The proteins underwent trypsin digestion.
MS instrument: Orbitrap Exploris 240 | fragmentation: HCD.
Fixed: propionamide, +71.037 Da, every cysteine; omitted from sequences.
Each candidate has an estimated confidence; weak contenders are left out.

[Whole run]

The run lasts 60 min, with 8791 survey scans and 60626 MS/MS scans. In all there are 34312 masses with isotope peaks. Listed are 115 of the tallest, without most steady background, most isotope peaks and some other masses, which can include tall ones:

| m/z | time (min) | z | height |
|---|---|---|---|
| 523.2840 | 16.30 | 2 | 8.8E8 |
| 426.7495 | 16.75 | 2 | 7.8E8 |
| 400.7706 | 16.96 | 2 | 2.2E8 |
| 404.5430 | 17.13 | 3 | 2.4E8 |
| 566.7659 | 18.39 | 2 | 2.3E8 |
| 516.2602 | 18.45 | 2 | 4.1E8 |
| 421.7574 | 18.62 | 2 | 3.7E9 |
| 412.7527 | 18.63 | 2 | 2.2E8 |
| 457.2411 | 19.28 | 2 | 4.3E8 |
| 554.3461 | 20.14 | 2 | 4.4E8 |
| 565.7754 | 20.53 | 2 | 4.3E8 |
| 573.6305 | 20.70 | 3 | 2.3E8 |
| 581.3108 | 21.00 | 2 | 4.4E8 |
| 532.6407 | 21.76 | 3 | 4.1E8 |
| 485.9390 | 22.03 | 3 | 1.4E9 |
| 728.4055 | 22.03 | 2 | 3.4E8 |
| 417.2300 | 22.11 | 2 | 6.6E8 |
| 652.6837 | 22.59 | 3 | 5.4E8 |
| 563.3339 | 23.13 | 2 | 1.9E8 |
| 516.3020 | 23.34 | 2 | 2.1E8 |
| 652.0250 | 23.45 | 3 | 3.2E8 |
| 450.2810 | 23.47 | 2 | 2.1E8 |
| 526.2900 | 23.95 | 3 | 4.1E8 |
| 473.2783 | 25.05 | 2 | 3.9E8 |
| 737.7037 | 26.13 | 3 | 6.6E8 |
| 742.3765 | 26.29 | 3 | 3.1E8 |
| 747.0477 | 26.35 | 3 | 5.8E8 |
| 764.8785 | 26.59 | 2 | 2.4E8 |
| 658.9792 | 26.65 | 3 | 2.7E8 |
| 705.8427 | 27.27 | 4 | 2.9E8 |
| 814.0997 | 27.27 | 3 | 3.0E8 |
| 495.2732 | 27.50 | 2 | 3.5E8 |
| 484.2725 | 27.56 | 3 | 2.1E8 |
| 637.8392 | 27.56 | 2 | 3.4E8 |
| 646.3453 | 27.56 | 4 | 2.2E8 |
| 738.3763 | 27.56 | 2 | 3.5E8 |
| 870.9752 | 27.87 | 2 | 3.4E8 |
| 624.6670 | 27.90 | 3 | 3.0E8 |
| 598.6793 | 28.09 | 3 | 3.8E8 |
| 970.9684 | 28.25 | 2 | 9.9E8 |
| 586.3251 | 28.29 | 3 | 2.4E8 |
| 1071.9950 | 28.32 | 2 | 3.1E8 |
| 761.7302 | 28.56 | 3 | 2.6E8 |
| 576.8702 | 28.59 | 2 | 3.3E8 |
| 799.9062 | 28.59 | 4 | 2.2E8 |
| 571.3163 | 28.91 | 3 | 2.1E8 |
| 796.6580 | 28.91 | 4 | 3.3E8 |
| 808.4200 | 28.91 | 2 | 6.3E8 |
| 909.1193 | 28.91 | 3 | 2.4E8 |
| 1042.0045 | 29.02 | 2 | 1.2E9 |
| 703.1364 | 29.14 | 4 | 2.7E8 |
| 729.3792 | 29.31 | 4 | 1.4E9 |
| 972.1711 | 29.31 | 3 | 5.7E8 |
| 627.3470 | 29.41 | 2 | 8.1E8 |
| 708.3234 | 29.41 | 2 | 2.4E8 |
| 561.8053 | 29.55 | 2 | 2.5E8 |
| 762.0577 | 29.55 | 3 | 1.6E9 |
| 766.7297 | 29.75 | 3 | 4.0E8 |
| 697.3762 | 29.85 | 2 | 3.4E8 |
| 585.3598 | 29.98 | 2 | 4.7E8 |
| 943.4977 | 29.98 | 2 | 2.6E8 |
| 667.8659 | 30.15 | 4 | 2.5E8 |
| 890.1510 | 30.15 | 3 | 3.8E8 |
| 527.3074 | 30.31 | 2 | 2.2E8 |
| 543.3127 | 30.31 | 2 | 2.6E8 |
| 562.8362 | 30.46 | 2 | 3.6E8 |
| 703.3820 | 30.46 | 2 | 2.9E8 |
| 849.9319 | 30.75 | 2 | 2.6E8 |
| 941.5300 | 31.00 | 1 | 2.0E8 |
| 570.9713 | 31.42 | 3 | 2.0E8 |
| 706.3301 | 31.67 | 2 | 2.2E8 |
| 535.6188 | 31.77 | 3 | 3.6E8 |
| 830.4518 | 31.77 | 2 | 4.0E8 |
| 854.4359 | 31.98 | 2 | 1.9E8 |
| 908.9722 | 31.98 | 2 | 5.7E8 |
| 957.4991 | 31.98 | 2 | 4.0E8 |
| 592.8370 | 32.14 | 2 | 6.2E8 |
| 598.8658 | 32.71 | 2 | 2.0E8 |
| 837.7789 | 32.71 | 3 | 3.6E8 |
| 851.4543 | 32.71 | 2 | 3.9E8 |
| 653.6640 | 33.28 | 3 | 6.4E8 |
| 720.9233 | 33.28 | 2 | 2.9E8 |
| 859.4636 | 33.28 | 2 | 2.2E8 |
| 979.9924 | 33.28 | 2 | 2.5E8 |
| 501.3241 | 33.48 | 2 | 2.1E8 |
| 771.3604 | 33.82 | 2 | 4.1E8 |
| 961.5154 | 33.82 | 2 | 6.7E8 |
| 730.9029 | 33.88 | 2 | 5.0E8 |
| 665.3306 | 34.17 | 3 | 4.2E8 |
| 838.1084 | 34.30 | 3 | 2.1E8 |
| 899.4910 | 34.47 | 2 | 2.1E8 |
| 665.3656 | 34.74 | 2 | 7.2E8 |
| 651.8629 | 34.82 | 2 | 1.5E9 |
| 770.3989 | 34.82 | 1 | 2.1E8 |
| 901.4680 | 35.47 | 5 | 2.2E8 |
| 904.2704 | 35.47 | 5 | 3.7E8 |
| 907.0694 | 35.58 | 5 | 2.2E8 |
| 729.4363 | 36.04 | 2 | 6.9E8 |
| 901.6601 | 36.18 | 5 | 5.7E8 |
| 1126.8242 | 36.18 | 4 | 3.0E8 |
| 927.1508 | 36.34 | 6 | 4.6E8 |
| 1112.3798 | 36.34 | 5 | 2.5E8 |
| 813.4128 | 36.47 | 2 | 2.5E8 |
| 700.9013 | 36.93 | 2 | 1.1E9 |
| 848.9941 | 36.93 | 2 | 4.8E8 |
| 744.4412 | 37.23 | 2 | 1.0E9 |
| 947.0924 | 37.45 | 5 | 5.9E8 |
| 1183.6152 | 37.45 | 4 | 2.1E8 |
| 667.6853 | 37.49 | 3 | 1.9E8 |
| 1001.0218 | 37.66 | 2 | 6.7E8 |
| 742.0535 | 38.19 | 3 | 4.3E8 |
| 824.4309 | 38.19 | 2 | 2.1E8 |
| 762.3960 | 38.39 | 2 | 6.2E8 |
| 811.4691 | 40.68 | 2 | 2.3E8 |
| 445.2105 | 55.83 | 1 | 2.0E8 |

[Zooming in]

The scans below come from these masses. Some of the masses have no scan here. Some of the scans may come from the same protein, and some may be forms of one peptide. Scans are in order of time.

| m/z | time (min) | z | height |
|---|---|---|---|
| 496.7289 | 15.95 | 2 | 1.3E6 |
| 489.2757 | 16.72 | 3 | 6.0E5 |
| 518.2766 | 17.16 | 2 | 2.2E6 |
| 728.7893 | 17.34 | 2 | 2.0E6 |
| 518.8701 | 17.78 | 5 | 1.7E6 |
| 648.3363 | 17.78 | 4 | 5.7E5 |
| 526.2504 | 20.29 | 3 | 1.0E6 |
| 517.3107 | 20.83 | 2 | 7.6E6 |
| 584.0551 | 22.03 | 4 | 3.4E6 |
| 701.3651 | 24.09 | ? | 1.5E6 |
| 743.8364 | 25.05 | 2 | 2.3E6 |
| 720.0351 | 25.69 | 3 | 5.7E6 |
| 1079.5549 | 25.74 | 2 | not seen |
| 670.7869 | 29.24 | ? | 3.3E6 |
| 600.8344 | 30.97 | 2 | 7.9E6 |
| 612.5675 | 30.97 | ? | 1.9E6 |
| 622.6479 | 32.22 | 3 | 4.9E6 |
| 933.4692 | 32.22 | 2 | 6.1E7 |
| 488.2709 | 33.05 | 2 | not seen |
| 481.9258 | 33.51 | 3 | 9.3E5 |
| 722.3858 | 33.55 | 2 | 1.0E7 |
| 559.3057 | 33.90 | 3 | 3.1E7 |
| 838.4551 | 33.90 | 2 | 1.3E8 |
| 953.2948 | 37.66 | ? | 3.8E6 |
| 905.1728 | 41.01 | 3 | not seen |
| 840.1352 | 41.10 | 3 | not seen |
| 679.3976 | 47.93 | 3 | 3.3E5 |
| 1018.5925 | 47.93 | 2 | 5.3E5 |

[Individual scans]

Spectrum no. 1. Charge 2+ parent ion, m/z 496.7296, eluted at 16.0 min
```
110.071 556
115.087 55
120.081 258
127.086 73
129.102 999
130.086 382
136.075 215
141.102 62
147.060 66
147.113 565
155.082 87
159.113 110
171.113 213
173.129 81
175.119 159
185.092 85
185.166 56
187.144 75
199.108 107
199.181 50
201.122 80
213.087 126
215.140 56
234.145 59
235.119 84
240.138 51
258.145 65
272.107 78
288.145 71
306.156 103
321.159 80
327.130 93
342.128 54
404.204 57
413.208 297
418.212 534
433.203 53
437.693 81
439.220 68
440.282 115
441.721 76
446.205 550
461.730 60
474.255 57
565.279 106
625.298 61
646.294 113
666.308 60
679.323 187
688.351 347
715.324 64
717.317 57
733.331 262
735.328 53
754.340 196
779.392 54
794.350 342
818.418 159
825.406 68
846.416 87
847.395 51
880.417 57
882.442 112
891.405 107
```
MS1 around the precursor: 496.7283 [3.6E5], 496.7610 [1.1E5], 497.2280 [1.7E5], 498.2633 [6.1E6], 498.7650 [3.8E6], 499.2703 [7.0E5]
Peptide call: TPDNFPCK
Certainty: 99%
Other contenders: nothing close
Annotation:
```
110.071 556 none
115.087 55 none
120.081 258 imm(F)
127.086 73 none
129.102 999 y1-H2O
130.086 382 y1-NH3
136.075 215 none
141.102 62 none
147.060 66 none
147.113 565 y1
155.082 87 none
159.113 110 none
171.113 213 a2
173.129 81 none
175.119 159 none
185.092 85 none
185.166 56 none
187.144 75 none
199.108 107 b2
199.181 50 none
201.122 80 none
213.087 126 none
215.140 56 none
234.145 59 none
235.119 84 none
240.138 51 none
258.145 65 none
272.107 78 none
288.145 71 none
306.156 103 none
321.159 80 y2
327.130 93 internal PDN
342.128 54 none
404.204 57 none
413.208 297 none
418.212 534 y3
433.203 53 none
437.693 81 y7-NH3++
439.220 68 none
440.282 115 none
441.721 76 none
446.205 550 y7++
461.730 60 none
474.255 57 none
565.279 106 y4
625.298 61 none
646.294 113 none
666.308 60 none
679.323 187 y5
688.351 347 none
715.324 64 none
717.317 57 none
733.331 262 none
735.328 53 none
754.340 196 none
779.392 54 none
794.350 342 y6
818.418 159 none
825.406 68 none
846.416 87 none
847.395 51 none
880.417 57 none
882.442 112 none
891.405 107 y7
```

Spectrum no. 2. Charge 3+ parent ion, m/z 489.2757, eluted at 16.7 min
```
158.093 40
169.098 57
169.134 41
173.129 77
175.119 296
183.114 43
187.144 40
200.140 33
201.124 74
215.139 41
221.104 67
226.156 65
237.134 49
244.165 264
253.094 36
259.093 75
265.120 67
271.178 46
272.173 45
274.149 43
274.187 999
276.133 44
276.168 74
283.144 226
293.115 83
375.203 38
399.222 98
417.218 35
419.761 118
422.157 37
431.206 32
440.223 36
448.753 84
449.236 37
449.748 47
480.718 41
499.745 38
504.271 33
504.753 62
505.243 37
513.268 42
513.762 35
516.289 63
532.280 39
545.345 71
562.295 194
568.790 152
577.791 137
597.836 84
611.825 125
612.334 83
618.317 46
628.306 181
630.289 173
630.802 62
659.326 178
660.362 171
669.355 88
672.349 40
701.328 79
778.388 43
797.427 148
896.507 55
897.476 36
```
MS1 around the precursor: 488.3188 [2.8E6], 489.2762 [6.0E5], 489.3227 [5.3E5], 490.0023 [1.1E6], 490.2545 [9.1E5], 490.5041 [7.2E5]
Peptide call: NLREDIRPEVPK
Certainty: 98%
Other contenders: nothing close
Annotation:
```
158.093 40 none
169.098 57 none
169.134 41 none
173.129 77 none
175.119 296 none
183.114 43 none
187.144 40 none
200.140 33 a2
201.124 74 none
215.139 41 none
221.104 67 none
226.156 65 y2-H2O
237.134 49 none
244.165 264 y2
253.094 36 none
259.093 75 none
265.120 67 none
271.178 46 none
272.173 45 none
274.149 43 none
274.187 999 none
276.133 44 none
276.168 74 y5-H2O++
283.144 226 none
293.115 83 none
375.203 38 none
399.222 98 none
417.218 35 none
419.761 118 y7++
422.157 37 none
431.206 32 none
440.223 36 none
448.753 84 none
449.236 37 none
449.748 47 none
480.718 41 none
499.745 38 none
504.271 33 none
504.753 62 none
505.243 37 none
513.268 42 b4
513.762 35 none
516.289 63 none
532.280 39 none
545.345 71 none
562.295 194 b9++
568.790 152 none
577.791 137 none
597.836 84 none
611.825 125 b10++
612.334 83 none
618.317 46 none
628.306 181 b5
630.289 173 none
630.802 62 none
659.326 178 none
660.362 171 b11++
669.355 88 none
672.349 40 none
701.328 79 none
778.388 43 none
797.427 148 none
896.507 55 none
897.476 36 b7
```

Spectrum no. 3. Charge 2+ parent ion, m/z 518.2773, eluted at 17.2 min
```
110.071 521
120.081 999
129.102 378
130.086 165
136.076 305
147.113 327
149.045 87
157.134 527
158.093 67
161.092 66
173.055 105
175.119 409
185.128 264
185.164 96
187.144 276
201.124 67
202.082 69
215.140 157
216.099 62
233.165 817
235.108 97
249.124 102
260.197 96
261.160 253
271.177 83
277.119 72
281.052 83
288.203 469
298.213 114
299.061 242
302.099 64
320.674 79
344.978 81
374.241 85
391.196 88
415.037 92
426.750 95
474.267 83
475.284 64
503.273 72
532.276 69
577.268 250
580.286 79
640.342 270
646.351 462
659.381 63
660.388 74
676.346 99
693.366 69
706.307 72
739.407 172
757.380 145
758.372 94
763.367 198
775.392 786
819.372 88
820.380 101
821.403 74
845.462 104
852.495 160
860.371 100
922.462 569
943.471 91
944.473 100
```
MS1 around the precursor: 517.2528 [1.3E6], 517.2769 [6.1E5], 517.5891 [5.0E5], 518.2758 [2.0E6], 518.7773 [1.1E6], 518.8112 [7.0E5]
Peptide call: IFEGNTNIK
Certainty: 99%
Other contenders: nothing close
Annotation:
```
110.071 521 none
120.081 999 imm(F)
129.102 378 y1-H2O
130.086 165 y1-NH3
136.076 305 none
147.113 327 y1
149.045 87 none
157.134 527 none
158.093 67 none
161.092 66 none
173.055 105 none
175.119 409 none
185.128 264 none
185.164 96 none
187.144 276 none
201.124 67 none
202.082 69 none
215.140 157 none
216.099 62 none
233.165 817 a2
235.108 97 none
249.124 102 none
260.197 96 y2
261.160 253 b2
271.177 83 none
277.119 72 none
281.052 83 none
288.203 469 none
298.213 114 none
299.061 242 none
302.099 64 none
320.674 79 none
344.978 81 none
374.241 85 y3
391.196 88 none
415.037 92 none
426.750 95 none
474.267 83 none
475.284 64 y4
503.273 72 none
532.276 69 none
577.268 250 none
580.286 79 none
640.342 270 none
646.351 462 y6
659.381 63 none
660.388 74 none
676.346 99 none
693.366 69 none
706.307 72 none
739.407 172 none
757.380 145 y7-H2O
758.372 94 y7-NH3
763.367 198 none
775.392 786 y7
819.372 88 none
820.380 101 none
821.403 74 none
845.462 104 none
852.495 160 none
860.371 100 none
922.462 569 y8
943.471 91 none
944.473 100 none
```
Likely co-fragmented peptide: ALLVHDLQK/2 at m/z 518.81, with 185.128 is b2 | 298.213 is b3 | 640.342 is y5 | 739.407 is y6 | 852.495 is y7

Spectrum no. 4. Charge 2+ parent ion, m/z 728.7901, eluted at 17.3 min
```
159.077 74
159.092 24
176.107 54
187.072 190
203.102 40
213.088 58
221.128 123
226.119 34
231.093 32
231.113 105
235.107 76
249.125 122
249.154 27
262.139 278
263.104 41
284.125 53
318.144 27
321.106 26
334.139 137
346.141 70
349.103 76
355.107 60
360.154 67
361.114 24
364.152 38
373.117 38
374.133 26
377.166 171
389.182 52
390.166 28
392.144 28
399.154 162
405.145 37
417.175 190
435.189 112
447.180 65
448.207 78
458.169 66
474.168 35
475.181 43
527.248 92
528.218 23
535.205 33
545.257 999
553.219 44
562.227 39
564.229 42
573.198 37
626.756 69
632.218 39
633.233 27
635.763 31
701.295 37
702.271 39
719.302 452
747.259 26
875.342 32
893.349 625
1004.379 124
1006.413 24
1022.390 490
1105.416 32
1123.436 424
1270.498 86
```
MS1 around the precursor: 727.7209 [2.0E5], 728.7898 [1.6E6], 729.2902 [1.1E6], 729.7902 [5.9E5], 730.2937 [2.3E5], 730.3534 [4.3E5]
Peptide call: ADFTECCPADDK
Certainty: 99%
Other contenders: nothing close
Annotation:
```
159.077 74 a2
159.092 24 none
176.107 54 none
187.072 190 b2
203.102 40 none
213.088 58 none
221.128 123 internal FT-CO
226.119 34 none
231.093 32 none
231.113 105 internal FT-H2O
235.107 76 internal DF-CO
249.125 122 internal FT
249.154 27 none
262.139 278 y2
263.104 41 internal DF
284.125 53 internal PAD
318.144 27 none
321.106 26 none
334.139 137 b3
346.141 70 internal DFT-H2O
349.103 76 none
355.107 60 none
360.154 67 y6++
361.114 24 none
364.152 38 internal DFT
373.117 38 none
374.133 26 none
377.166 171 y3
389.182 52 none
390.166 28 none
392.144 28 none
399.154 162 internal PADD
405.145 37 internal TEC
417.175 190 b4-H2O
435.189 112 b4
447.180 65 y7++
448.207 78 y4
458.169 66 internal CPAD
474.168 35 none
475.181 43 none
527.248 92 y5-H2O
528.218 23 none
535.205 33 none
545.257 999 y5
553.219 44 y9-H2O++
562.227 39 y9++
564.229 42 b5
573.198 37 none
626.756 69 y10-H2O++
632.218 39 none
633.233 27 none
635.763 31 y10++
701.295 37 y6-H2O
702.271 39 y6-NH3
719.302 452 y6
747.259 26 none
875.342 32 y7-H2O
893.349 625 y7
1004.379 124 y8-H2O
1006.413 24 none
1022.390 490 y8
1105.416 32 y9-H2O
1123.436 424 y9
1270.498 86 y10
```

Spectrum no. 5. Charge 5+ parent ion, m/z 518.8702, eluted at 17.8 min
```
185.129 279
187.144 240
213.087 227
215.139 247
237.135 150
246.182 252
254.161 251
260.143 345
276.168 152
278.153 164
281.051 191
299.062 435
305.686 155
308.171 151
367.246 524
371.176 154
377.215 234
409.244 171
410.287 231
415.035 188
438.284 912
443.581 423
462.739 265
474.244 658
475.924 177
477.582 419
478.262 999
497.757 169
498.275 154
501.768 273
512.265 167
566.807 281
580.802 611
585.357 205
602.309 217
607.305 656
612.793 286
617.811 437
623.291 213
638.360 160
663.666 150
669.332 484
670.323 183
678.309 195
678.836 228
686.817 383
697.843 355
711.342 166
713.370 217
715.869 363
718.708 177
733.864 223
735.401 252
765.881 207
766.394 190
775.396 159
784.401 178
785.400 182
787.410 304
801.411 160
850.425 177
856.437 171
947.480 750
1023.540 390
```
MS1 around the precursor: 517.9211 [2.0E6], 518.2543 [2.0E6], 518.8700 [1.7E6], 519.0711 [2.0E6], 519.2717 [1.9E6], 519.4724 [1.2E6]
Peptide call: RPIAFSDHVHPVCLPDKETTTR
Certainty: 99%
Other contenders: nothing close
Annotation:
```
185.129 279 internal IA
187.144 240 none
213.087 227 internal PD
215.139 247 none
237.135 150 b2-NH3
246.182 252 none
254.161 251 b2
260.143 345 none
276.168 152 y2
278.153 164 none
281.051 191 none
299.062 435 none
305.686 155 none
308.171 151 none
367.246 524 b3
371.176 154 internal PVC
377.215 234 y3
409.244 171 none
410.287 231 a4
415.035 188 none
438.284 912 b4
443.581 423 none
462.739 265 b8++
474.244 658 y8++
475.924 177 none
477.582 419 y12+++
478.262 999 y4
497.757 169 none
498.275 154 none
501.768 273 none
512.265 167 none
566.807 281 none
580.802 611 b10++
585.357 205 b5
602.309 217 none
607.305 656 y5
612.793 286 none
617.811 437 y10++
623.291 213 none
638.360 160 none
663.666 150 none
669.332 484 y17+++
670.323 183 none
678.309 195 none
678.836 228 none
686.817 383 none
697.843 355 none
711.342 166 none
713.370 217 none
715.869 363 y12++
718.708 177 none
733.864 223 none
735.401 252 y6
765.881 207 b13++
766.394 190 none
775.396 159 y13-H2O++
784.401 178 y13++
785.400 182 none
787.410 304 b7
801.411 160 none
850.425 177 y7
856.437 171 none
947.480 750 y8
1023.540 390 b9
```

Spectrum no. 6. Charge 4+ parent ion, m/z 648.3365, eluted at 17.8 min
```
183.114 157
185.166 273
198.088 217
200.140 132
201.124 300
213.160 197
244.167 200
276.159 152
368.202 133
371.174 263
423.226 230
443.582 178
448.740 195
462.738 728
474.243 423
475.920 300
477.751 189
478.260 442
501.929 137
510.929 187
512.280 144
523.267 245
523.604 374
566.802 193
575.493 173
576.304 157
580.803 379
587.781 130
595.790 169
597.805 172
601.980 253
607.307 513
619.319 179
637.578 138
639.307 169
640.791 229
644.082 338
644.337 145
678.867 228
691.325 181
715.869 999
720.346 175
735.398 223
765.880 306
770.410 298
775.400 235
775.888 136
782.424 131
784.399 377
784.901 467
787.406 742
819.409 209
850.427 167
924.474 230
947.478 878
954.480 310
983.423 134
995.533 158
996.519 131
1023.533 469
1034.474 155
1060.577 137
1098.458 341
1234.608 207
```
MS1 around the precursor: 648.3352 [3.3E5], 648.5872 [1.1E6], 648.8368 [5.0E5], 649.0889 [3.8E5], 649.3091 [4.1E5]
The same neutral mass as scan 5, at another charge and at about the same time. Shared peaks include that scan's y4, y5, y6, y7, y8, y8++, y12++ and y13++.
Peptide call: RPIAFSDHVHPVCLPDKETTTR
Certainty: 99%
Other contenders: nothing close
Annotation:
```
183.114 157 none
185.166 273 none
198.088 217 none
200.140 132 none
201.124 300 none
213.160 197 none
244.167 200 none
276.159 152 none
368.202 133 y6++
371.174 263 internal PVC
423.226 230 none
443.582 178 none
448.740 195 none
462.738 728 b8++
474.243 423 y8++
475.920 300 none
477.751 189 none
478.260 442 y4
501.929 137 none
510.929 187 b13+++
512.280 144 b9++
523.267 245 y13+++
523.604 374 y13+++ isotope
566.802 193 none
575.493 173 none
576.304 157 none
580.803 379 b10++
587.781 130 none
595.790 169 none
597.805 172 none
601.980 253 y15+++
607.307 513 y5
619.319 179 b16+++
637.578 138 none
639.307 169 none
640.791 229 none
644.082 338 precursor-NH3++++
644.337 145 precursor-NH3++++ isotope
678.867 228 b12++
691.325 181 none
715.869 999 y12++
720.346 175 none
735.398 223 y6
765.880 306 b13++
770.410 298 none
775.400 235 y13-H2O++
775.888 136 y13-NH3++
782.424 131 none
784.399 377 y13++
784.901 467 y13++ isotope
787.406 742 b7
819.409 209 none
850.427 167 y7
924.474 230 b8
947.478 878 y8
954.480 310 none
983.423 134 none
995.533 158 none
996.519 131 none
1023.533 469 b9
1034.474 155 none
1060.577 137 y9
1098.458 341 none
1234.608 207 y10
```

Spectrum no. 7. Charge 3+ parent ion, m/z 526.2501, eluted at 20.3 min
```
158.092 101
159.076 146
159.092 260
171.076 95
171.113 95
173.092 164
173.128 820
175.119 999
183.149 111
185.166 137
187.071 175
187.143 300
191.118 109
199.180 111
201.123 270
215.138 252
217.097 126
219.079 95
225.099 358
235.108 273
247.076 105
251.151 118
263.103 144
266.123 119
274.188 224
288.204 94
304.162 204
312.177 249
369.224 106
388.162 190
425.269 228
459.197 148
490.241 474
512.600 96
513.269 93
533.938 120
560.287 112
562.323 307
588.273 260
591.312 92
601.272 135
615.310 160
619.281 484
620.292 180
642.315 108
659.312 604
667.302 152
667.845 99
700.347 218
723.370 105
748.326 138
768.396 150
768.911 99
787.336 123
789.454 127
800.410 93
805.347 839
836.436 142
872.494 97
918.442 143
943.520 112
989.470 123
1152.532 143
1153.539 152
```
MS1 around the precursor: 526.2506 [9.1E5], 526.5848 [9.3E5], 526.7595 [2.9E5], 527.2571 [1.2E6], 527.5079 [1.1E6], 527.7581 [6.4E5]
Peptide call: TVSHYAIGEEWER
Certainty: 99%
Other contenders: nothing close
Annotation:
```
158.092 101 y1-NH3
159.076 146 internal GE-CO
159.092 260 imm(W)
171.076 95 none
171.113 95 internal IG
173.092 164 none
173.128 820 a2
175.119 999 y1
183.149 111 none
185.166 137 none
187.071 175 internal GE
187.143 300 none
191.118 109 none
199.180 111 none
201.123 270 b2
215.138 252 none
217.097 126 none
219.079 95 none
225.099 358 internal SH
235.108 273 internal YA
247.076 105 none
251.151 118 none
263.103 144 none
266.123 119 none
274.188 224 none
288.204 94 none
304.162 204 y2
312.177 249 none
369.224 106 none
388.162 190 internal SHY
425.269 228 none
459.197 148 internal SHYA
490.241 474 y3
512.600 96 none
513.269 93 none
533.938 120 none
560.287 112 none
562.323 307 none
588.273 260 b5
591.312 92 none
601.272 135 y4-H2O
615.310 160 none
619.281 484 y4
620.292 180 none
642.315 108 none
659.312 604 b6
667.302 152 none
667.845 99 none
700.347 218 none
723.370 105 none
748.326 138 y5
768.396 150 none
768.911 99 none
787.336 123 y6-H2O
789.454 127 none
800.410 93 none
805.347 839 y6
836.436 142 none
872.494 97 none
918.442 143 y7
943.520 112 none
989.470 123 y8
1152.532 143 y9
1153.539 152 y9 isotope
```

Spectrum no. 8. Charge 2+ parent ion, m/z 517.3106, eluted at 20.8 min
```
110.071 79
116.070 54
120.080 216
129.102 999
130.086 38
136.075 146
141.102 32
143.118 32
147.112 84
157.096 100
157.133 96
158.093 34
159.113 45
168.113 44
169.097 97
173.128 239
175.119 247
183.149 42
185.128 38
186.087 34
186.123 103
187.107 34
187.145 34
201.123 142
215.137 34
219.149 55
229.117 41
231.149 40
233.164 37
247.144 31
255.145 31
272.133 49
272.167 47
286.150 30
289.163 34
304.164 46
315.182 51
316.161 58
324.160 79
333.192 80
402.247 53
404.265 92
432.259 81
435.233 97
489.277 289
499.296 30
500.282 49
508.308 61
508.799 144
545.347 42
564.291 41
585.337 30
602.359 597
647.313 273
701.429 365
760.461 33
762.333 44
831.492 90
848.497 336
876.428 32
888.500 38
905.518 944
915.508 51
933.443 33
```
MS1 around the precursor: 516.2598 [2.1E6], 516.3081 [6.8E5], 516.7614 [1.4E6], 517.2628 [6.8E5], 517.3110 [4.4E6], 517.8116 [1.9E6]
Peptide call: KGFVLSLNR
Certainty: 99%
Other contenders: nothing close
Annotation:
```
110.071 79 none
116.070 54 none
120.080 216 imm(F)
129.102 999 none
130.086 38 none
136.075 146 none
141.102 32 none
143.118 32 none
147.112 84 none
157.096 100 none
157.133 96 none
158.093 34 y1-NH3
159.113 45 none
168.113 44 b2-H2O
169.097 97 b2-NH3
173.128 239 internal LS-CO
175.119 247 y1
183.149 42 none
185.128 38 none
186.087 34 none
186.123 103 b2
187.107 34 none
187.145 34 none
201.123 142 internal LS
215.137 34 none
219.149 55 internal FV-CO
229.117 41 none
231.149 40 none
233.164 37 none
247.144 31 internal FV
255.145 31 none
272.133 49 y2-NH3
272.167 47 none
286.150 30 none
289.163 34 y2
304.164 46 internal GFV
315.182 51 b3-H2O
316.161 58 b3-NH3
324.160 79 none
333.192 80 b3
402.247 53 y3
404.265 92 a4
432.259 81 b4
435.233 97 none
489.277 289 y4
499.296 30 none
500.282 49 none
508.308 61 precursor-H2O++
508.799 144 precursor-NH3++
545.347 42 b5
564.291 41 none
585.337 30 y5-NH3
602.359 597 y5
647.313 273 none
701.429 365 y6
760.461 33 none
762.333 44 none
831.492 90 none
848.497 336 y7
876.428 32 none
888.500 38 none
905.518 944 y8
915.508 51 none
933.443 33 none
```

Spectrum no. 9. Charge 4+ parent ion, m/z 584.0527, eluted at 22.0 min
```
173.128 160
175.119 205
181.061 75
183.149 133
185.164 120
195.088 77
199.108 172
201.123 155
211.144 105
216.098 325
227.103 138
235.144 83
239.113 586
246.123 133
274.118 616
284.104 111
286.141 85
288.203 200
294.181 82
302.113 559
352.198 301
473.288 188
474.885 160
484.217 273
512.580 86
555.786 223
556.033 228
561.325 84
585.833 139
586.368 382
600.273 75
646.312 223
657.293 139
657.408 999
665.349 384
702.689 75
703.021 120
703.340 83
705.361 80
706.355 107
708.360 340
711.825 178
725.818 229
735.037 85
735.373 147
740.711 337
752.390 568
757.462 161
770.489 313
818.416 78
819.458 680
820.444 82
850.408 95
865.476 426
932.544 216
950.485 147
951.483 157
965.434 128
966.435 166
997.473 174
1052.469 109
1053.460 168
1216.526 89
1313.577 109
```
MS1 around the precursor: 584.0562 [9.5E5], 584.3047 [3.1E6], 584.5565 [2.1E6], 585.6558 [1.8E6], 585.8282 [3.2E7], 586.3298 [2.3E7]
Peptide call: LPESERLPCSENHLALALNR
Certainty: 90%
Other contenders: nothing close
Annotation:
```
173.128 160 none
175.119 205 y1
181.061 75 none
183.149 133 a2
185.164 120 none
195.088 77 none
199.108 172 none
201.123 155 none
211.144 105 b2
216.098 325 none
227.103 138 none
235.144 83 none
239.113 586 none
246.123 133 none
274.118 616 none
284.104 111 none
286.141 85 none
288.203 200 none
294.181 82 none
302.113 559 none
352.198 301 none
473.288 188 y4
474.885 160 none
484.217 273 none
512.580 86 none
555.786 223 y19++++
556.033 228 y19++++ isotope
561.325 84 none
585.833 139 none
586.368 382 y5
600.273 75 none
646.312 223 none
657.293 139 none
657.408 999 y6
665.349 384 y17+++
702.689 75 none
703.021 120 none
703.340 83 none
705.361 80 none
706.355 107 y12++
708.360 340 y18+++
711.825 178 none
725.818 229 none
735.037 85 none
735.373 147 none
740.711 337 y19+++
752.390 568 none
757.462 161 none
770.489 313 y7
818.416 78 none
819.458 680 none
820.444 82 none
850.408 95 none
865.476 426 none
932.544 216 none
950.485 147 none
951.483 157 none
965.434 128 none
966.435 166 none
997.473 174 none
1052.469 109 none
1053.460 168 none
1216.526 89 none
1313.577 109 none
```

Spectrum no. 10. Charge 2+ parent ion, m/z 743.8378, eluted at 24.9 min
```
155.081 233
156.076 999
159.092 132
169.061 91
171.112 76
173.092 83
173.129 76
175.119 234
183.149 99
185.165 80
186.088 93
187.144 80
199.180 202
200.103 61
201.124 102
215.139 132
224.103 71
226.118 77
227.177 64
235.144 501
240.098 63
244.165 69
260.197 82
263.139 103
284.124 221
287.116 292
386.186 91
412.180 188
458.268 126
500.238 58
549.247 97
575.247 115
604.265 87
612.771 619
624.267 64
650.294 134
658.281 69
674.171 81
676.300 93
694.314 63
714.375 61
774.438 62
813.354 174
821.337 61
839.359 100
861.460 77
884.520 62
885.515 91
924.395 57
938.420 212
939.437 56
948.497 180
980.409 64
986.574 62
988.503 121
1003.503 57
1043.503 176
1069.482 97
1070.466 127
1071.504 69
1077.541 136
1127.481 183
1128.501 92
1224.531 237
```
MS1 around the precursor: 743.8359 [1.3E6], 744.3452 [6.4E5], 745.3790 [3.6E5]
Peptide call: VYPGEQYTYVMH
Certainty: 99%
Other contenders: nothing close
Annotation:
```
155.081 233 internal PG
156.076 999 y1
159.092 132 none
169.061 91 none
171.112 76 none
173.092 83 none
173.129 76 none
175.119 234 none
183.149 99 none
185.165 80 none
186.088 93 none
187.144 80 none
199.180 202 none
200.103 61 none
201.124 102 none
215.139 132 none
224.103 71 none
226.118 77 none
227.177 64 none
235.144 501 a2
240.098 63 none
244.165 69 none
260.197 82 none
263.139 103 b2
284.124 221 internal PGE
287.116 292 y2
386.186 91 y3
412.180 188 internal PGEQ
458.268 126 none
500.238 58 none
549.247 97 y4
575.247 115 internal PGEQY
604.265 87 y10-NH3++
612.771 619 y10++
624.267 64 none
650.294 134 y5
658.281 69 none
674.171 81 none
676.300 93 none
694.314 63 none
714.375 61 none
774.438 62 none
813.354 174 y6
821.337 61 none
839.359 100 none
861.460 77 none
884.520 62 none
885.515 91 none
924.395 57 y7-NH3
938.420 212 b8
939.437 56 none
948.497 180 none
980.409 64 none
986.574 62 none
988.503 121 none
1003.503 57 none
1043.503 176 none
1069.482 97 none
1070.466 127 y8
1071.504 69 none
1077.541 136 none
1127.481 183 y9
1128.501 92 none
1224.531 237 y10
```

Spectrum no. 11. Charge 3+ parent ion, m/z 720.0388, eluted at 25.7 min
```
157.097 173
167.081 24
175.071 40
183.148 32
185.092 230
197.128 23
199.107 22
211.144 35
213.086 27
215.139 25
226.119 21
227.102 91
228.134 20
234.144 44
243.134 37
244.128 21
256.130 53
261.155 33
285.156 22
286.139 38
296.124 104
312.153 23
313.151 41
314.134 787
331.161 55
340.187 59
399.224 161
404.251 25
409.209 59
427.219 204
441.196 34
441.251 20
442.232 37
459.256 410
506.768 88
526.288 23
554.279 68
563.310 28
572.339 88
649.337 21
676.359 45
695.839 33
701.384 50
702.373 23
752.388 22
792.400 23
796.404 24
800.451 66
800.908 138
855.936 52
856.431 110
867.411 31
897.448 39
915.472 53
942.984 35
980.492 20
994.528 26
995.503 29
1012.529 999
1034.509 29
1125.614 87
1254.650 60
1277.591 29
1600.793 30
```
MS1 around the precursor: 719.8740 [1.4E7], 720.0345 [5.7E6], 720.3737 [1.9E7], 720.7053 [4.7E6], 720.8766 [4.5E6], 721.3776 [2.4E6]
Peptide call: SSVGVQPILNEHTFCAGLSK
Certainty: 99%
Other contenders: nothing close
Annotation:
```
157.097 173 none
167.081 24 none
175.071 40 b2
183.148 32 none
185.092 230 none
197.128 23 none
199.107 22 none
211.144 35 none
213.086 27 none
215.139 25 none
226.119 21 none
227.102 91 none
228.134 20 none
234.144 44 y2
243.134 37 none
244.128 21 none
256.130 53 b3-H2O
261.155 33 none
285.156 22 none
286.139 38 none
296.124 104 none
312.153 23 none
313.151 41 b4-H2O
314.134 787 none
331.161 55 b4
340.187 59 none
399.224 161 none
404.251 25 y4
409.209 59 none
427.219 204 none
441.196 34 none
441.251 20 none
442.232 37 none
459.256 410 none
506.768 88 none
526.288 23 none
554.279 68 none
563.310 28 none
572.339 88 none
649.337 21 y6
676.359 45 none
695.839 33 y12++
701.384 50 none
702.373 23 none
752.388 22 y13++
792.400 23 y14-NH3++
796.404 24 y7
800.451 66 none
800.908 138 y14++
855.936 52 y15-H2O++
856.431 110 y15-NH3++
867.411 31 none
897.448 39 y8
915.472 53 none
942.984 35 y17++
980.492 20 none
994.528 26 none
995.503 29 none
1012.529 999 none
1034.509 29 y9
1125.614 87 none
1254.650 60 none
1277.591 29 y11
1600.793 30 y14
```

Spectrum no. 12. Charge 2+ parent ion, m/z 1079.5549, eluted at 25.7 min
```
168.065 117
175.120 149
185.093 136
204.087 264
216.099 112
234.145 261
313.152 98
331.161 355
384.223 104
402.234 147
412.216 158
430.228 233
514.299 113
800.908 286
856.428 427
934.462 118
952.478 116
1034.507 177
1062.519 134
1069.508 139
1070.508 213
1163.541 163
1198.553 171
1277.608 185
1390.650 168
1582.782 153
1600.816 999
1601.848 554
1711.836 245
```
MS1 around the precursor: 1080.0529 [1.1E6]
The same neutral mass as scan 11, in a different charge state and at about the same time. The peaks in common include scan 11's b4, y2, y9, y11, y14 and y14++.
Peptide call: SSVGVQPILNEHTFCAGLSK
Certainty: 90%
Other contenders: nothing close
Annotation:
```
168.065 117 none
175.120 149 none
185.093 136 none
204.087 264 none
216.099 112 none
234.145 261 y2
313.152 98 b4-H2O
331.161 355 b4
384.223 104 internal VGVQ
402.234 147 a5
412.216 158 b5-H2O
430.228 233 b5
514.299 113 none
800.908 286 y14++
856.428 427 y15-NH3++
934.462 118 y17-NH3++
952.478 116 none
1034.507 177 y9
1062.519 134 none
1069.508 139 none
1070.508 213 none
1163.541 163 y10
1198.553 171 none
1277.608 185 y11
1390.650 168 none
1582.782 153 y14-H2O
1600.816 999 y14
1601.848 554 none
1711.836 245 y15-NH3
```

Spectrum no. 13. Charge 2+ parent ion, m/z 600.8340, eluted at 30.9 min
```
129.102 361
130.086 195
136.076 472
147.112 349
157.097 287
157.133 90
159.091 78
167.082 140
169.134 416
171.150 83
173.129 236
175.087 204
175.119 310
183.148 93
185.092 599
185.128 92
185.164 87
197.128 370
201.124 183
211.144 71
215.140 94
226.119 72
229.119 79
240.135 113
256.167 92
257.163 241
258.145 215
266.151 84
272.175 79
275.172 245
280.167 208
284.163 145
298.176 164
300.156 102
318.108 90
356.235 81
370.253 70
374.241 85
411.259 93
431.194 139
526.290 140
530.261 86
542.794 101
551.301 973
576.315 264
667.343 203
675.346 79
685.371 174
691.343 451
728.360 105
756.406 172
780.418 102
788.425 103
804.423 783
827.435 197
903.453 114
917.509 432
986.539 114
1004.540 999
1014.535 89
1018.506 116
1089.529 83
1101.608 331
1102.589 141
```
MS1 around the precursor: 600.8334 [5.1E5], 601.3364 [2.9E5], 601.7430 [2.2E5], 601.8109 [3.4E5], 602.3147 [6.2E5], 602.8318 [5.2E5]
Peptide call: VPSILDW[Oxidation]VQK
Certainty: 90%
Other contenders: nothing close
Annotation:
```
129.102 361 y1-H2O
130.086 195 y1-NH3
136.076 472 none
147.112 349 y1
157.097 287 internal PS-CO
157.133 90 none
159.091 78 imm(W)
167.082 140 internal PS-H2O
169.134 416 a2
171.150 83 none
173.129 236 internal SI-CO
175.087 204 none
175.119 310 none
183.148 93 none
185.092 599 internal PS
185.128 92 none
185.164 87 none
197.128 370 b2
201.124 183 internal SI
211.144 71 none
215.140 94 none
226.119 72 none
229.119 79 internal LD
240.135 113 none
256.167 92 a3
257.163 241 y2-H2O
258.145 215 y2-NH3
266.151 84 b3-H2O
272.175 79 none
275.172 245 y2
280.167 208 internal PSI-H2O
284.163 145 b3
298.176 164 internal PSI
300.156 102 none
318.108 90 internal DW[Oxidation]
356.235 81 none
370.253 70 none
374.241 85 y3
411.259 93 internal PSIL
431.194 139 internal LDW[Oxidation]
526.290 140 internal PSILD
530.261 86 internal LDW[Oxidation]V
542.794 101 y9-NH3++
551.301 973 y9++
576.315 264 y4
667.343 203 none
675.346 79 none
685.371 174 none
691.343 451 y5
728.360 105 internal PSILDW[Oxidation]
756.406 172 none
780.418 102 none
788.425 103 none
804.423 783 y6
827.435 197 b7
903.453 114 none
917.509 432 y7
986.539 114 y8-H2O
1004.540 999 y8
1014.535 89 none
1018.506 116 none
1089.529 83 none
1101.608 331 y9
1102.589 141 none
```

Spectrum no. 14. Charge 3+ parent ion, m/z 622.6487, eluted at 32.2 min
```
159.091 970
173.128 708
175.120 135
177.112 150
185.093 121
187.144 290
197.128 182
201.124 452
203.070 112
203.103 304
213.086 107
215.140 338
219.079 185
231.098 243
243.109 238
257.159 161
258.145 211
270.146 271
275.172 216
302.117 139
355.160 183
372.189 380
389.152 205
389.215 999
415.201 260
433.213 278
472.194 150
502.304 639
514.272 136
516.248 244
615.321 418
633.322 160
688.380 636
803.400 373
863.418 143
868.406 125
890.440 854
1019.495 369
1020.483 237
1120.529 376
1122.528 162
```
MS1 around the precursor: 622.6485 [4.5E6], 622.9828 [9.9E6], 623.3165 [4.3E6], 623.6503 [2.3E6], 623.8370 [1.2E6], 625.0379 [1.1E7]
Peptide call: VTSMLTITESDWLNQK
Certainty: 99%
Other contenders: nothing close
Annotation:
```
159.091 970 imm(W)
173.128 708 a2
175.120 135 none
177.112 150 none
185.093 121 none
187.144 290 internal LT-CO
197.128 182 internal LT-H2O
201.124 452 b2
203.070 112 none
203.103 304 internal TE-CO
213.086 107 internal TE-H2O
215.140 338 internal LT
219.079 185 internal SM
231.098 243 internal TE
243.109 238 internal NQ
257.159 161 y2-H2O
258.145 211 y2-NH3
270.146 271 b3-H2O
275.172 216 y2
302.117 139 none
355.160 183 none
372.189 380 y3-NH3
389.152 205 none
389.215 999 y3
415.201 260 internal DWL
433.213 278 internal TSML
472.194 150 none
502.304 639 y4
514.272 136 b5-H2O
516.248 244 none
615.321 418 b6-H2O
633.322 160 b6
688.380 636 y5
803.400 373 y6
863.418 143 none
868.406 125 none
890.440 854 y7
1019.495 369 y8
1020.483 237 none
1120.529 376 y9
1122.528 162 none
```

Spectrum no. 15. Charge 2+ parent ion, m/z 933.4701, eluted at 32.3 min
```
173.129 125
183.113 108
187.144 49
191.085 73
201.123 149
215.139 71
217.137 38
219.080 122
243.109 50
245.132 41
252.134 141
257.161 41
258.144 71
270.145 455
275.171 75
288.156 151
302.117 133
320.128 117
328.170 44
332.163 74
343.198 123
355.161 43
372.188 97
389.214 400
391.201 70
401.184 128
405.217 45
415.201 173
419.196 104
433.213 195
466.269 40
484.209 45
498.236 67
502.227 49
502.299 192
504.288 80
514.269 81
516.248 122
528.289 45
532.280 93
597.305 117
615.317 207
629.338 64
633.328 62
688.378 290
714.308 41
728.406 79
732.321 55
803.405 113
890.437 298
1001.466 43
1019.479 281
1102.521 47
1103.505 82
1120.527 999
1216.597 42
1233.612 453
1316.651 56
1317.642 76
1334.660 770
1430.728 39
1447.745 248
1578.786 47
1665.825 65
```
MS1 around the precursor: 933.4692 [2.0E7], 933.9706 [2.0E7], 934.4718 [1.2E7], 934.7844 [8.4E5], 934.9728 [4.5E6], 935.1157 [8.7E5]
Same neutral mass as scan 14, in a different charge state and at about the same time. The peaks in common include that scan's y2, y3, y4, y5, y6, y7, y8 and y9.
Peptide call: VTSMLTITESDWLNQK
Certainty: 99%
Other contenders: nothing close
Annotation:
```
173.129 125 a2
183.113 108 b2-H2O
187.144 49 internal LT-CO
191.085 73 internal SM-CO
201.123 149 b2
215.139 71 internal LT
217.137 38 internal ML-CO
219.080 122 internal SM
243.109 50 internal NQ
245.132 41 internal ML
252.134 141 none
257.161 41 y2-H2O
258.144 71 y2-NH3
270.145 455 b3-H2O
275.171 75 y2
288.156 151 b3
302.117 133 internal TSM-H2O
320.128 117 internal TSM
328.170 44 none
332.163 74 internal SML
343.198 123 none
355.161 43 none
372.188 97 y3-NH3
389.214 400 y3
391.201 70 a4
401.184 128 b4-H2O
405.217 45 none
415.201 173 internal DWL
419.196 104 b4
433.213 195 internal TSML
466.269 40 none
484.209 45 none
498.236 67 none
502.227 49 internal SDWL
502.299 192 y4
504.288 80 a5
514.269 81 b5-H2O
516.248 122 none
528.289 45 none
532.280 93 b5
597.305 117 none
615.317 207 b6-H2O
629.338 64 none
633.328 62 b6
688.378 290 y5
714.308 41 none
728.406 79 b7-H2O
732.321 55 none
803.405 113 y6
890.437 298 y7
1001.466 43 y8-H2O
1019.479 281 y8
1102.521 47 y9-H2O
1103.505 82 y9-NH3
1120.527 999 y9
1216.597 42 none
1233.612 453 y10
1316.651 56 y11-H2O
1317.642 76 y11-NH3
1334.660 770 y11
1430.728 39 y12-NH3
1447.745 248 y12
1578.786 47 y13
1665.825 65 y14
```

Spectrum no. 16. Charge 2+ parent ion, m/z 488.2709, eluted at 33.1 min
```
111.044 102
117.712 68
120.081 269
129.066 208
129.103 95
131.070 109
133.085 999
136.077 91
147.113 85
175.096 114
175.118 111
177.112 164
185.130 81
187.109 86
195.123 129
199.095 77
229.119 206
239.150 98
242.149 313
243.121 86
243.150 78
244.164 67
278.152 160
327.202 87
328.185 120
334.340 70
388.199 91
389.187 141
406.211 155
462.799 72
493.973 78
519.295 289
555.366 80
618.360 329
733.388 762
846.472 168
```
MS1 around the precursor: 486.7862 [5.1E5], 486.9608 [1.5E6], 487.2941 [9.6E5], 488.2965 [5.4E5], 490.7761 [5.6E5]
Peptide call: NKDVLGAMK
Certainty: 90%
Other contenders: nothing close
Annotation:
```
111.044 102 none
117.712 68 none
120.081 269 none
129.066 208 none
129.103 95 y1-H2O
131.070 109 none
133.085 999 none
136.077 91 none
147.113 85 y1
175.096 114 none
175.118 111 none
177.112 164 none
185.130 81 none
187.109 86 none
195.123 129 none
199.095 77 none
229.119 206 none
239.150 98 none
242.149 313 internal LGA
243.121 86 none
243.150 78 b2
244.164 67 none
278.152 160 y2
327.202 87 none
328.185 120 internal DVL
334.340 70 none
388.199 91 y4-H2O
389.187 141 y4-NH3
406.211 155 y4
462.799 72 none
493.973 78 none
519.295 289 y5
555.366 80 none
618.360 329 y6
733.388 762 y7
846.472 168 none
```

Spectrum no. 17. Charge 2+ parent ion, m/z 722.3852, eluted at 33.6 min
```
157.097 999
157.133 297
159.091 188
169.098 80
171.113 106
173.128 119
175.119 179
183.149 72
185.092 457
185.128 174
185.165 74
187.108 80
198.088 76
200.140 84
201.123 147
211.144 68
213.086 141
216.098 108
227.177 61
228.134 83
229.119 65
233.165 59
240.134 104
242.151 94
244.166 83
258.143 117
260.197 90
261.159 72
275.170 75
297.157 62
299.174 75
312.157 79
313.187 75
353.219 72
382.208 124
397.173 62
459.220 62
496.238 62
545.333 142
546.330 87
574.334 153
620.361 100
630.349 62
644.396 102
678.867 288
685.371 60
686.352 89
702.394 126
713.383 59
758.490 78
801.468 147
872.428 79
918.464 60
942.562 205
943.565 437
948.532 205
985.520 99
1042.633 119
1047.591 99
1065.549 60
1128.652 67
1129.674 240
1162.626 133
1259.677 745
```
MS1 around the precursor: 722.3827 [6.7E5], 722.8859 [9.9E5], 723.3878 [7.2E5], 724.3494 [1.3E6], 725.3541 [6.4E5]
Peptide call: SPPDVFVQWLQK
Certainty: 99%
Other contenders: nothing close
Annotation:
```
157.097 999 a2
157.133 297 none
159.091 188 imm(W)
169.098 80 none
171.113 106 none
173.128 119 none
175.119 179 none
183.149 72 none
185.092 457 b2
185.128 174 none
185.165 74 none
187.108 80 none
198.088 76 none
200.140 84 internal VQ-CO
201.123 147 none
211.144 68 none
213.086 141 internal PD
216.098 108 none
227.177 61 none
228.134 83 internal VQ
229.119 65 none
233.165 59 none
240.134 104 none
242.151 94 internal LQ
244.166 83 none
258.143 117 y2-NH3
260.197 90 none
261.159 72 none
275.170 75 y2
297.157 62 none
299.174 75 none
312.157 79 internal PDV
313.187 75 none
353.219 72 none
382.208 124 none
397.173 62 b4
459.220 62 internal PDVF
496.238 62 b5
545.333 142 none
546.330 87 none
574.334 153 y4
620.361 100 none
630.349 62 y10++
644.396 102 none
678.867 288 y11++
685.371 60 y5-NH3
686.352 89 internal PDVFVQ
702.394 126 y5
713.383 59 precursor-H2O++
758.490 78 none
801.468 147 y6
872.428 79 none
918.464 60 none
942.562 205 none
943.565 437 none
948.532 205 y7
985.520 99 none
1042.633 119 none
1047.591 99 y8
1065.549 60 none
1128.652 67 none
1129.674 240 none
1162.626 133 y9
1259.677 745 y10
```

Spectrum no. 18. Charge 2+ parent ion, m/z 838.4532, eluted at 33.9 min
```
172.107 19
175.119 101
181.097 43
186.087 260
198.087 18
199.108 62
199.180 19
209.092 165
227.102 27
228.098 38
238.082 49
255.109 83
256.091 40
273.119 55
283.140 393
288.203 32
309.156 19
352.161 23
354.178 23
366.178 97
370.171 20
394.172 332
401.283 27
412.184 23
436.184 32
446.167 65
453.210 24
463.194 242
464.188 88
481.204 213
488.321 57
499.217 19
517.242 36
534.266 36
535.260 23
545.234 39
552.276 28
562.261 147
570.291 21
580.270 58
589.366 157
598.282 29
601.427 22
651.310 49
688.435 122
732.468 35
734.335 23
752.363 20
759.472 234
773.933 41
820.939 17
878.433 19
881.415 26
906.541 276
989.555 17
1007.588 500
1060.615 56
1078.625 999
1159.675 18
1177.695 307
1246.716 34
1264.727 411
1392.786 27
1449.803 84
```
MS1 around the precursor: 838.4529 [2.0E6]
Peptide call: EPGQSVATFAVTSLLR
Certainty: 75%
Other contenders: other, probability 25%
Annotation:
```
172.107 19 none
175.119 101 y1
181.097 43 none
186.087 260 internal GQ
198.087 18 none
199.108 62 a2
199.180 19 none
209.092 165 b2-H2O
227.102 27 b2
228.098 38 none
238.082 49 none
255.109 83 internal GQS-H2O
256.091 40 none
273.119 55 internal GQS
283.140 393 internal PGQ
288.203 32 y2
309.156 19 none
352.161 23 none
354.178 23 none
366.178 97 none
370.171 20 internal PGQS
394.172 332 b4-H2O
401.283 27 y3
412.184 23 b4
436.184 32 none
446.167 65 none
453.210 24 none
463.194 242 none
464.188 88 none
481.204 213 b5-H2O
488.321 57 y4
499.217 19 b5
517.242 36 none
534.266 36 none
535.260 23 none
545.234 39 none
552.276 28 none
562.261 147 none
570.291 21 a6
580.270 58 b6-H2O
589.366 157 y5
598.282 29 b6
601.427 22 none
651.310 49 b7-H2O
688.435 122 y6
732.468 35 none
734.335 23 none
752.363 20 b8-H2O
759.472 234 y7
773.933 41 y15++
820.939 17 none
878.433 19 none
881.415 26 none
906.541 276 y8
989.555 17 none
1007.588 500 y9
1060.615 56 y10-H2O
1078.625 999 y10
1159.675 18 y11-H2O
1177.695 307 y11
1246.716 34 y12-H2O
1264.727 411 y12
1392.786 27 y13
1449.803 84 y14
```

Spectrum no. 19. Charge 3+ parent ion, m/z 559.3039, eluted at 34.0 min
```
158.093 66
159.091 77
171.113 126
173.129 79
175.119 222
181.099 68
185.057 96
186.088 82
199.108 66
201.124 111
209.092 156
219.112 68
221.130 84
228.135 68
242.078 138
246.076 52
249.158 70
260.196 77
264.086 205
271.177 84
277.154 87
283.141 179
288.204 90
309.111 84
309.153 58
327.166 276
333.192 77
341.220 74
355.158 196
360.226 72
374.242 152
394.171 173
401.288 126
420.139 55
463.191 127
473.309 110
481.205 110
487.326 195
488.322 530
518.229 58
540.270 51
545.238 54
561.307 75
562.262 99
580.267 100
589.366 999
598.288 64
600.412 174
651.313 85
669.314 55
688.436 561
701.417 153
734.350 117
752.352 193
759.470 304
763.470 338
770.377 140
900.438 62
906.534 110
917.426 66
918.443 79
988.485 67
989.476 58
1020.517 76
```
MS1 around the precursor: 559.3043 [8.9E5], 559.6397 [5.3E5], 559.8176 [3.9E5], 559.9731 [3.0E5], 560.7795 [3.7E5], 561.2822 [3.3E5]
Peptide call: EPGQSVATFAVTSLLR
Certainty: 75%
Other contenders: other, probability 25%
Annotation:
```
158.093 66 y1-NH3
159.091 77 none
171.113 126 internal VA
173.129 79 internal VT-CO
175.119 222 y1
181.099 68 none
185.057 96 none
186.088 82 internal GQ
199.108 66 a2
201.124 111 internal VT
209.092 156 b2-H2O
219.112 68 internal FA
221.130 84 none
228.135 68 none
242.078 138 none
246.076 52 none
249.158 70 none
260.196 77 none
264.086 205 none
271.177 84 y2-NH3
277.154 87 none
283.141 179 internal PGQ
288.204 90 y2
309.111 84 none
309.153 58 none
327.166 276 none
333.192 77 none
341.220 74 none
355.158 196 none
360.226 72 none
374.242 152 none
394.171 173 b4-H2O
401.288 126 y3
420.139 55 none
463.191 127 none
473.309 110 none
481.205 110 b5-H2O
487.326 195 none
488.322 530 y4
518.229 58 none
540.270 51 none
545.238 54 none
561.307 75 none
562.262 99 none
580.267 100 b6-H2O
589.366 999 y5
598.288 64 b6
600.412 174 none
651.313 85 b7-H2O
669.314 55 b7
688.436 561 y6
701.417 153 none
734.350 117 none
752.352 193 b8-H2O
759.470 304 y7
763.470 338 none
770.377 140 b8
900.438 62 none
906.534 110 y8
917.426 66 b9
918.443 79 none
988.485 67 b10
989.476 58 none
1020.517 76 none
```

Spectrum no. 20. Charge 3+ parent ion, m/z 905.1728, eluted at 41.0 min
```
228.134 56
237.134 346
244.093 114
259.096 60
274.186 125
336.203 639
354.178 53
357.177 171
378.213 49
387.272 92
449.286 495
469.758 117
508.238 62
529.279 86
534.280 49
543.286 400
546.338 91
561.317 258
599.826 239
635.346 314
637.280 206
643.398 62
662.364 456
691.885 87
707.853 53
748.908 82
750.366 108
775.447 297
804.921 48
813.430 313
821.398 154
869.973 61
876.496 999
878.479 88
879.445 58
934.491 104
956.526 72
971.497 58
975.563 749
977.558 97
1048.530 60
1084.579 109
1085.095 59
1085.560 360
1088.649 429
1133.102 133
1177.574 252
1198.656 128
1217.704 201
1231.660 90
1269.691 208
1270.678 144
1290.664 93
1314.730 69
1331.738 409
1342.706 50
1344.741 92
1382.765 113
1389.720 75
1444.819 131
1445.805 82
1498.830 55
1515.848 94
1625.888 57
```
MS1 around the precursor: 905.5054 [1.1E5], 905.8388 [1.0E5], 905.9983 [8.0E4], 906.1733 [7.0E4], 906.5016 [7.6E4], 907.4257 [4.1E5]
Peptide call: VHVLPPPSEELALNELVTLTCLVR
Certainty: 99%
Other contenders: nothing close
Annotation:
```
228.134 56 internal LN
237.134 346 b2
244.093 114 internal NE
259.096 60 none
274.186 125 y2
336.203 639 b3
354.178 53 none
357.177 171 internal LNE
378.213 49 none
387.272 92 y3
449.286 495 b4
469.758 117 b9-H2O++
508.238 62 internal PPPSE
529.279 86 none
534.280 49 b10-H2O++
543.286 400 b10++
546.338 91 b5
561.317 258 y4
599.826 239 b11++
635.346 314 b12++
637.280 206 internal PPPSEE
643.398 62 b6
662.364 456 y5
691.885 87 b13++
707.853 53 none
748.908 82 b14++
750.366 108 none
775.447 297 y6
804.921 48 b15-NH3++
813.430 313 b15++
821.398 154 none
869.973 61 b16++
876.496 999 y7
878.479 88 none
879.445 58 none
934.491 104 none
956.526 72 b9
971.497 58 none
975.563 749 y8
977.558 97 none
1048.530 60 none
1084.579 109 y19++
1085.095 59 none
1085.560 360 b10
1088.649 429 y9
1133.102 133 y20++
1177.574 252 none
1198.656 128 b11
1217.704 201 y10
1231.660 90 none
1269.691 208 b12
1270.678 144 none
1290.664 93 none
1314.730 69 none
1331.738 409 y11
1342.706 50 none
1344.741 92 none
1382.765 113 b13
1389.720 75 none
1444.819 131 y12
1445.805 82 none
1498.830 55 y13-NH3
1515.848 94 y13
1625.888 57 none
```

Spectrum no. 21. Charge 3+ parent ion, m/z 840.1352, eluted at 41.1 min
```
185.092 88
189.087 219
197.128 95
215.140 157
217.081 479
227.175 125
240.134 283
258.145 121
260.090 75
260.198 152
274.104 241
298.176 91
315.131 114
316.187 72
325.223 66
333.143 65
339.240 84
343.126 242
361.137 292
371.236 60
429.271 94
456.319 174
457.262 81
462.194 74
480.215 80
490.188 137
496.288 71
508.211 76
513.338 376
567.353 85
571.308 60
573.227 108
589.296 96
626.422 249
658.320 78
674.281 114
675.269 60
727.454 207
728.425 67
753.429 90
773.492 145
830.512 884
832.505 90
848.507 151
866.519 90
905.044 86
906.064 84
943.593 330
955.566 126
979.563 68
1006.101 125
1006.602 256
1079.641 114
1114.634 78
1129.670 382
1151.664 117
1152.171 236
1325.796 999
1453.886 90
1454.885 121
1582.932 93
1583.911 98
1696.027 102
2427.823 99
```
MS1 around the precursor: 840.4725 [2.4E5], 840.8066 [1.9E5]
Peptide call: TDGSFTTILEKPVWLGFLGPVIK
Certainty: 99%
Other contenders: nothing close
Annotation:
```
185.092 88 none
189.087 219 a2
197.128 95 internal PV
215.140 157 internal TI
217.081 479 b2
227.175 125 internal IL
240.134 283 internal EK-H2O
258.145 121 internal EK
260.090 75 none
260.198 152 y2
274.104 241 b3
298.176 91 internal TTI-H2O
315.131 114 none
316.187 72 internal TTI
325.223 66 internal KPV
333.143 65 a4
339.240 84 none
343.126 242 b4-H2O
361.137 292 b4
371.236 60 none
429.271 94 internal TTIL
456.319 174 y4
457.262 81 internal TILE
462.194 74 none
480.215 80 none
490.188 137 b5-H2O
496.288 71 internal PVWL
508.211 76 b5
513.338 376 y5
567.353 85 none
571.308 60 none
573.227 108 none
589.296 96 none
626.422 249 y6
658.320 78 none
674.281 114 none
675.269 60 none
727.454 207 y13++
728.425 67 none
753.429 90 none
773.492 145 y7
830.512 884 y8
832.505 90 none
848.507 151 y15++
866.519 90 none
905.044 86 y16++
906.064 84 none
943.593 330 y9
955.566 126 y17++
979.563 68 none
1006.101 125 y18++
1006.602 256 y18++ isotope
1079.641 114 y19++
1114.634 78 y20-NH3++
1129.670 382 y10
1151.664 117 y21++
1152.171 236 y21++ isotope
1325.796 999 y12
1453.886 90 y13
1454.885 121 y13 isotope
1582.932 93 y14
1583.911 98 none
1696.027 102 y15
2427.823 99 none
```

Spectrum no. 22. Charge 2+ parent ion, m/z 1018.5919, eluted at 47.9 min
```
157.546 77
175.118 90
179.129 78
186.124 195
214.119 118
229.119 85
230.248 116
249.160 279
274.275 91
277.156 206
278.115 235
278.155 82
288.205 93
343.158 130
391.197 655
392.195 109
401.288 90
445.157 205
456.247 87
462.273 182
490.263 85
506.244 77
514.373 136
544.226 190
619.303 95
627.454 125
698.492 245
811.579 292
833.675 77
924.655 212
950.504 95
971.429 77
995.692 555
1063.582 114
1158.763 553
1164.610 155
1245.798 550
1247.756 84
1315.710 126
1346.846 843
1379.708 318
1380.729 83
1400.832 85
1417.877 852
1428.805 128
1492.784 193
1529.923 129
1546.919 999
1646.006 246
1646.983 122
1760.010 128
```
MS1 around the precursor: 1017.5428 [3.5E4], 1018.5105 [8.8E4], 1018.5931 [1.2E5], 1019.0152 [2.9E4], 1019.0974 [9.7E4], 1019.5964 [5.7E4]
Peptide call: LYNVEATSYALLALLLLR
Certainty: 99%
Other contenders: nothing close
Annotation:
```
157.546 77 none
175.118 90 y1
179.129 78 none
186.124 195 internal NV-CO
214.119 118 internal NV
229.119 85 internal VE
230.248 116 none
249.160 279 a2
274.275 91 none
277.156 206 b2
278.115 235 internal YN
278.155 82 none
288.205 93 y2
343.158 130 internal NVE
391.197 655 b3
392.195 109 none
401.288 90 y3
445.157 205 none
456.247 87 none
462.273 182 a4
490.263 85 b4
506.244 77 none
514.373 136 y4
544.226 190 none
619.303 95 b5
627.454 125 y5
698.492 245 y6
811.579 292 y7
833.675 77 none
924.655 212 y8
950.504 95 none
971.429 77 none
995.692 555 y9
1063.582 114 none
1158.763 553 y10
1164.610 155 none
1245.798 550 y11
1247.756 84 none
1315.710 126 none
1346.846 843 y12
1379.708 318 none
1380.729 83 none
1400.832 85 y13-NH3
1417.877 852 y13
1428.805 128 none
1492.784 193 none
1529.923 129 y14-NH3
1546.919 999 y14
1646.006 246 y15
1646.983 122 none
1760.010 128 y16
```
Likely co-fragmented peptide: DAEEVISQTIDTIVDM[Oxidation]IK/2 at m/z 1018.51, with 445.157 is b4 | 544.226 is b5 | 1164.610 is y10 | 1379.708 is y12 | 1492.784 is y13

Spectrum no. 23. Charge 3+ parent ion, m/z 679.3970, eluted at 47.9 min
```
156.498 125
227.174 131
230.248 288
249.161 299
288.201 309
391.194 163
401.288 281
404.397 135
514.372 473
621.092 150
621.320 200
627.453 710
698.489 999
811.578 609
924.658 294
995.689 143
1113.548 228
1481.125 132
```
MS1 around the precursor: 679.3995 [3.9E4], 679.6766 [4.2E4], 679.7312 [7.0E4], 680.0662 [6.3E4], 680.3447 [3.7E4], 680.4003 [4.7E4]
The same neutral mass as scan 22, at another charge and at about the same time. Recurring here: that scan's y2, y3, y4, y5, y6, y7, y8 and y9.
Peptide call: LYNVEATSYALLALLLLR
Certainty: 99%
Other contenders: nothing close
Annotation:
```
156.498 125 none
227.174 131 internal LL
230.248 288 none
249.161 299 a2
288.201 309 y2
391.194 163 b3
401.288 281 y3
404.397 135 none
514.372 473 y4
621.092 150 none
621.320 200 none
627.453 710 y5
698.489 999 y6
811.578 609 y7
924.658 294 y8
995.689 143 y9
1113.548 228 none
1481.125 132 none
```

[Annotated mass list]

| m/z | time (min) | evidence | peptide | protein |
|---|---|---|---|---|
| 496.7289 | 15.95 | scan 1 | TPDNFPCK | - |
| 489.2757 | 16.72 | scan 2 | NLREDIRPEVPK | - |
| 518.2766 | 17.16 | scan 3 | IFEGNTNIK | - |
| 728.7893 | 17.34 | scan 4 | ADFTECCPADDK | - |
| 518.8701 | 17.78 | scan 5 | RPIAFSDHVHPVCLPDKETTTR | - |
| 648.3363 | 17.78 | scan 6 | RPIAFSDHVHPVCLPDKETTTR | - |
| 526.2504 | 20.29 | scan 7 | TVSHYAIGEEWER | Fn1 |
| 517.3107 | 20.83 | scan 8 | KGFVLSLNR | - |
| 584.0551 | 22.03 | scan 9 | LPESERLPCSENHLALALNR | - |
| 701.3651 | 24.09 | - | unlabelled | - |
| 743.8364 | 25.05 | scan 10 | VYPGEQYTYVMH | - |
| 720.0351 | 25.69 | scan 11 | SSVGVQPILNEHTFCAGLSK | - |
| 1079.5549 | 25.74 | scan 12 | SSVGVQPILNEHTFCAGLSK | - |
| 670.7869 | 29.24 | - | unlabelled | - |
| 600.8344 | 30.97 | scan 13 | VPSILDW[Oxidation]VQK | - |
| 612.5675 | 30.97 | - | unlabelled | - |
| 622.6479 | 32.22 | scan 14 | VTSMLTITESDWLNQK | - |
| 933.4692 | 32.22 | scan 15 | VTSMLTITESDWLNQK | - |
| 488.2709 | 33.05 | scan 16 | NKDVLGAMK | - |
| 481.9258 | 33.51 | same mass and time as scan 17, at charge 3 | SPPDVFVQWLQK | - |
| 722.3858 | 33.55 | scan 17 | SPPDVFVQWLQK | - |
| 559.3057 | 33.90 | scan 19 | EPGQSVATFAVTSLLR (uncertain) | - |
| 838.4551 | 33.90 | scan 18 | EPGQSVATFAVTSLLR (uncertain) | - |
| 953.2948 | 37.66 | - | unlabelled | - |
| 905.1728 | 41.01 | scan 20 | VHVLPPPSEELALNELVTLTCLVR | - |
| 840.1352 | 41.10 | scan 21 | TDGSFTTILEKPVWLGFLGPVIK | - |
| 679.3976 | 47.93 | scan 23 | LYNVEATSYALLALLLLR | - |
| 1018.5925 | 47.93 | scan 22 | LYNVEATSYALLALLLLR | - |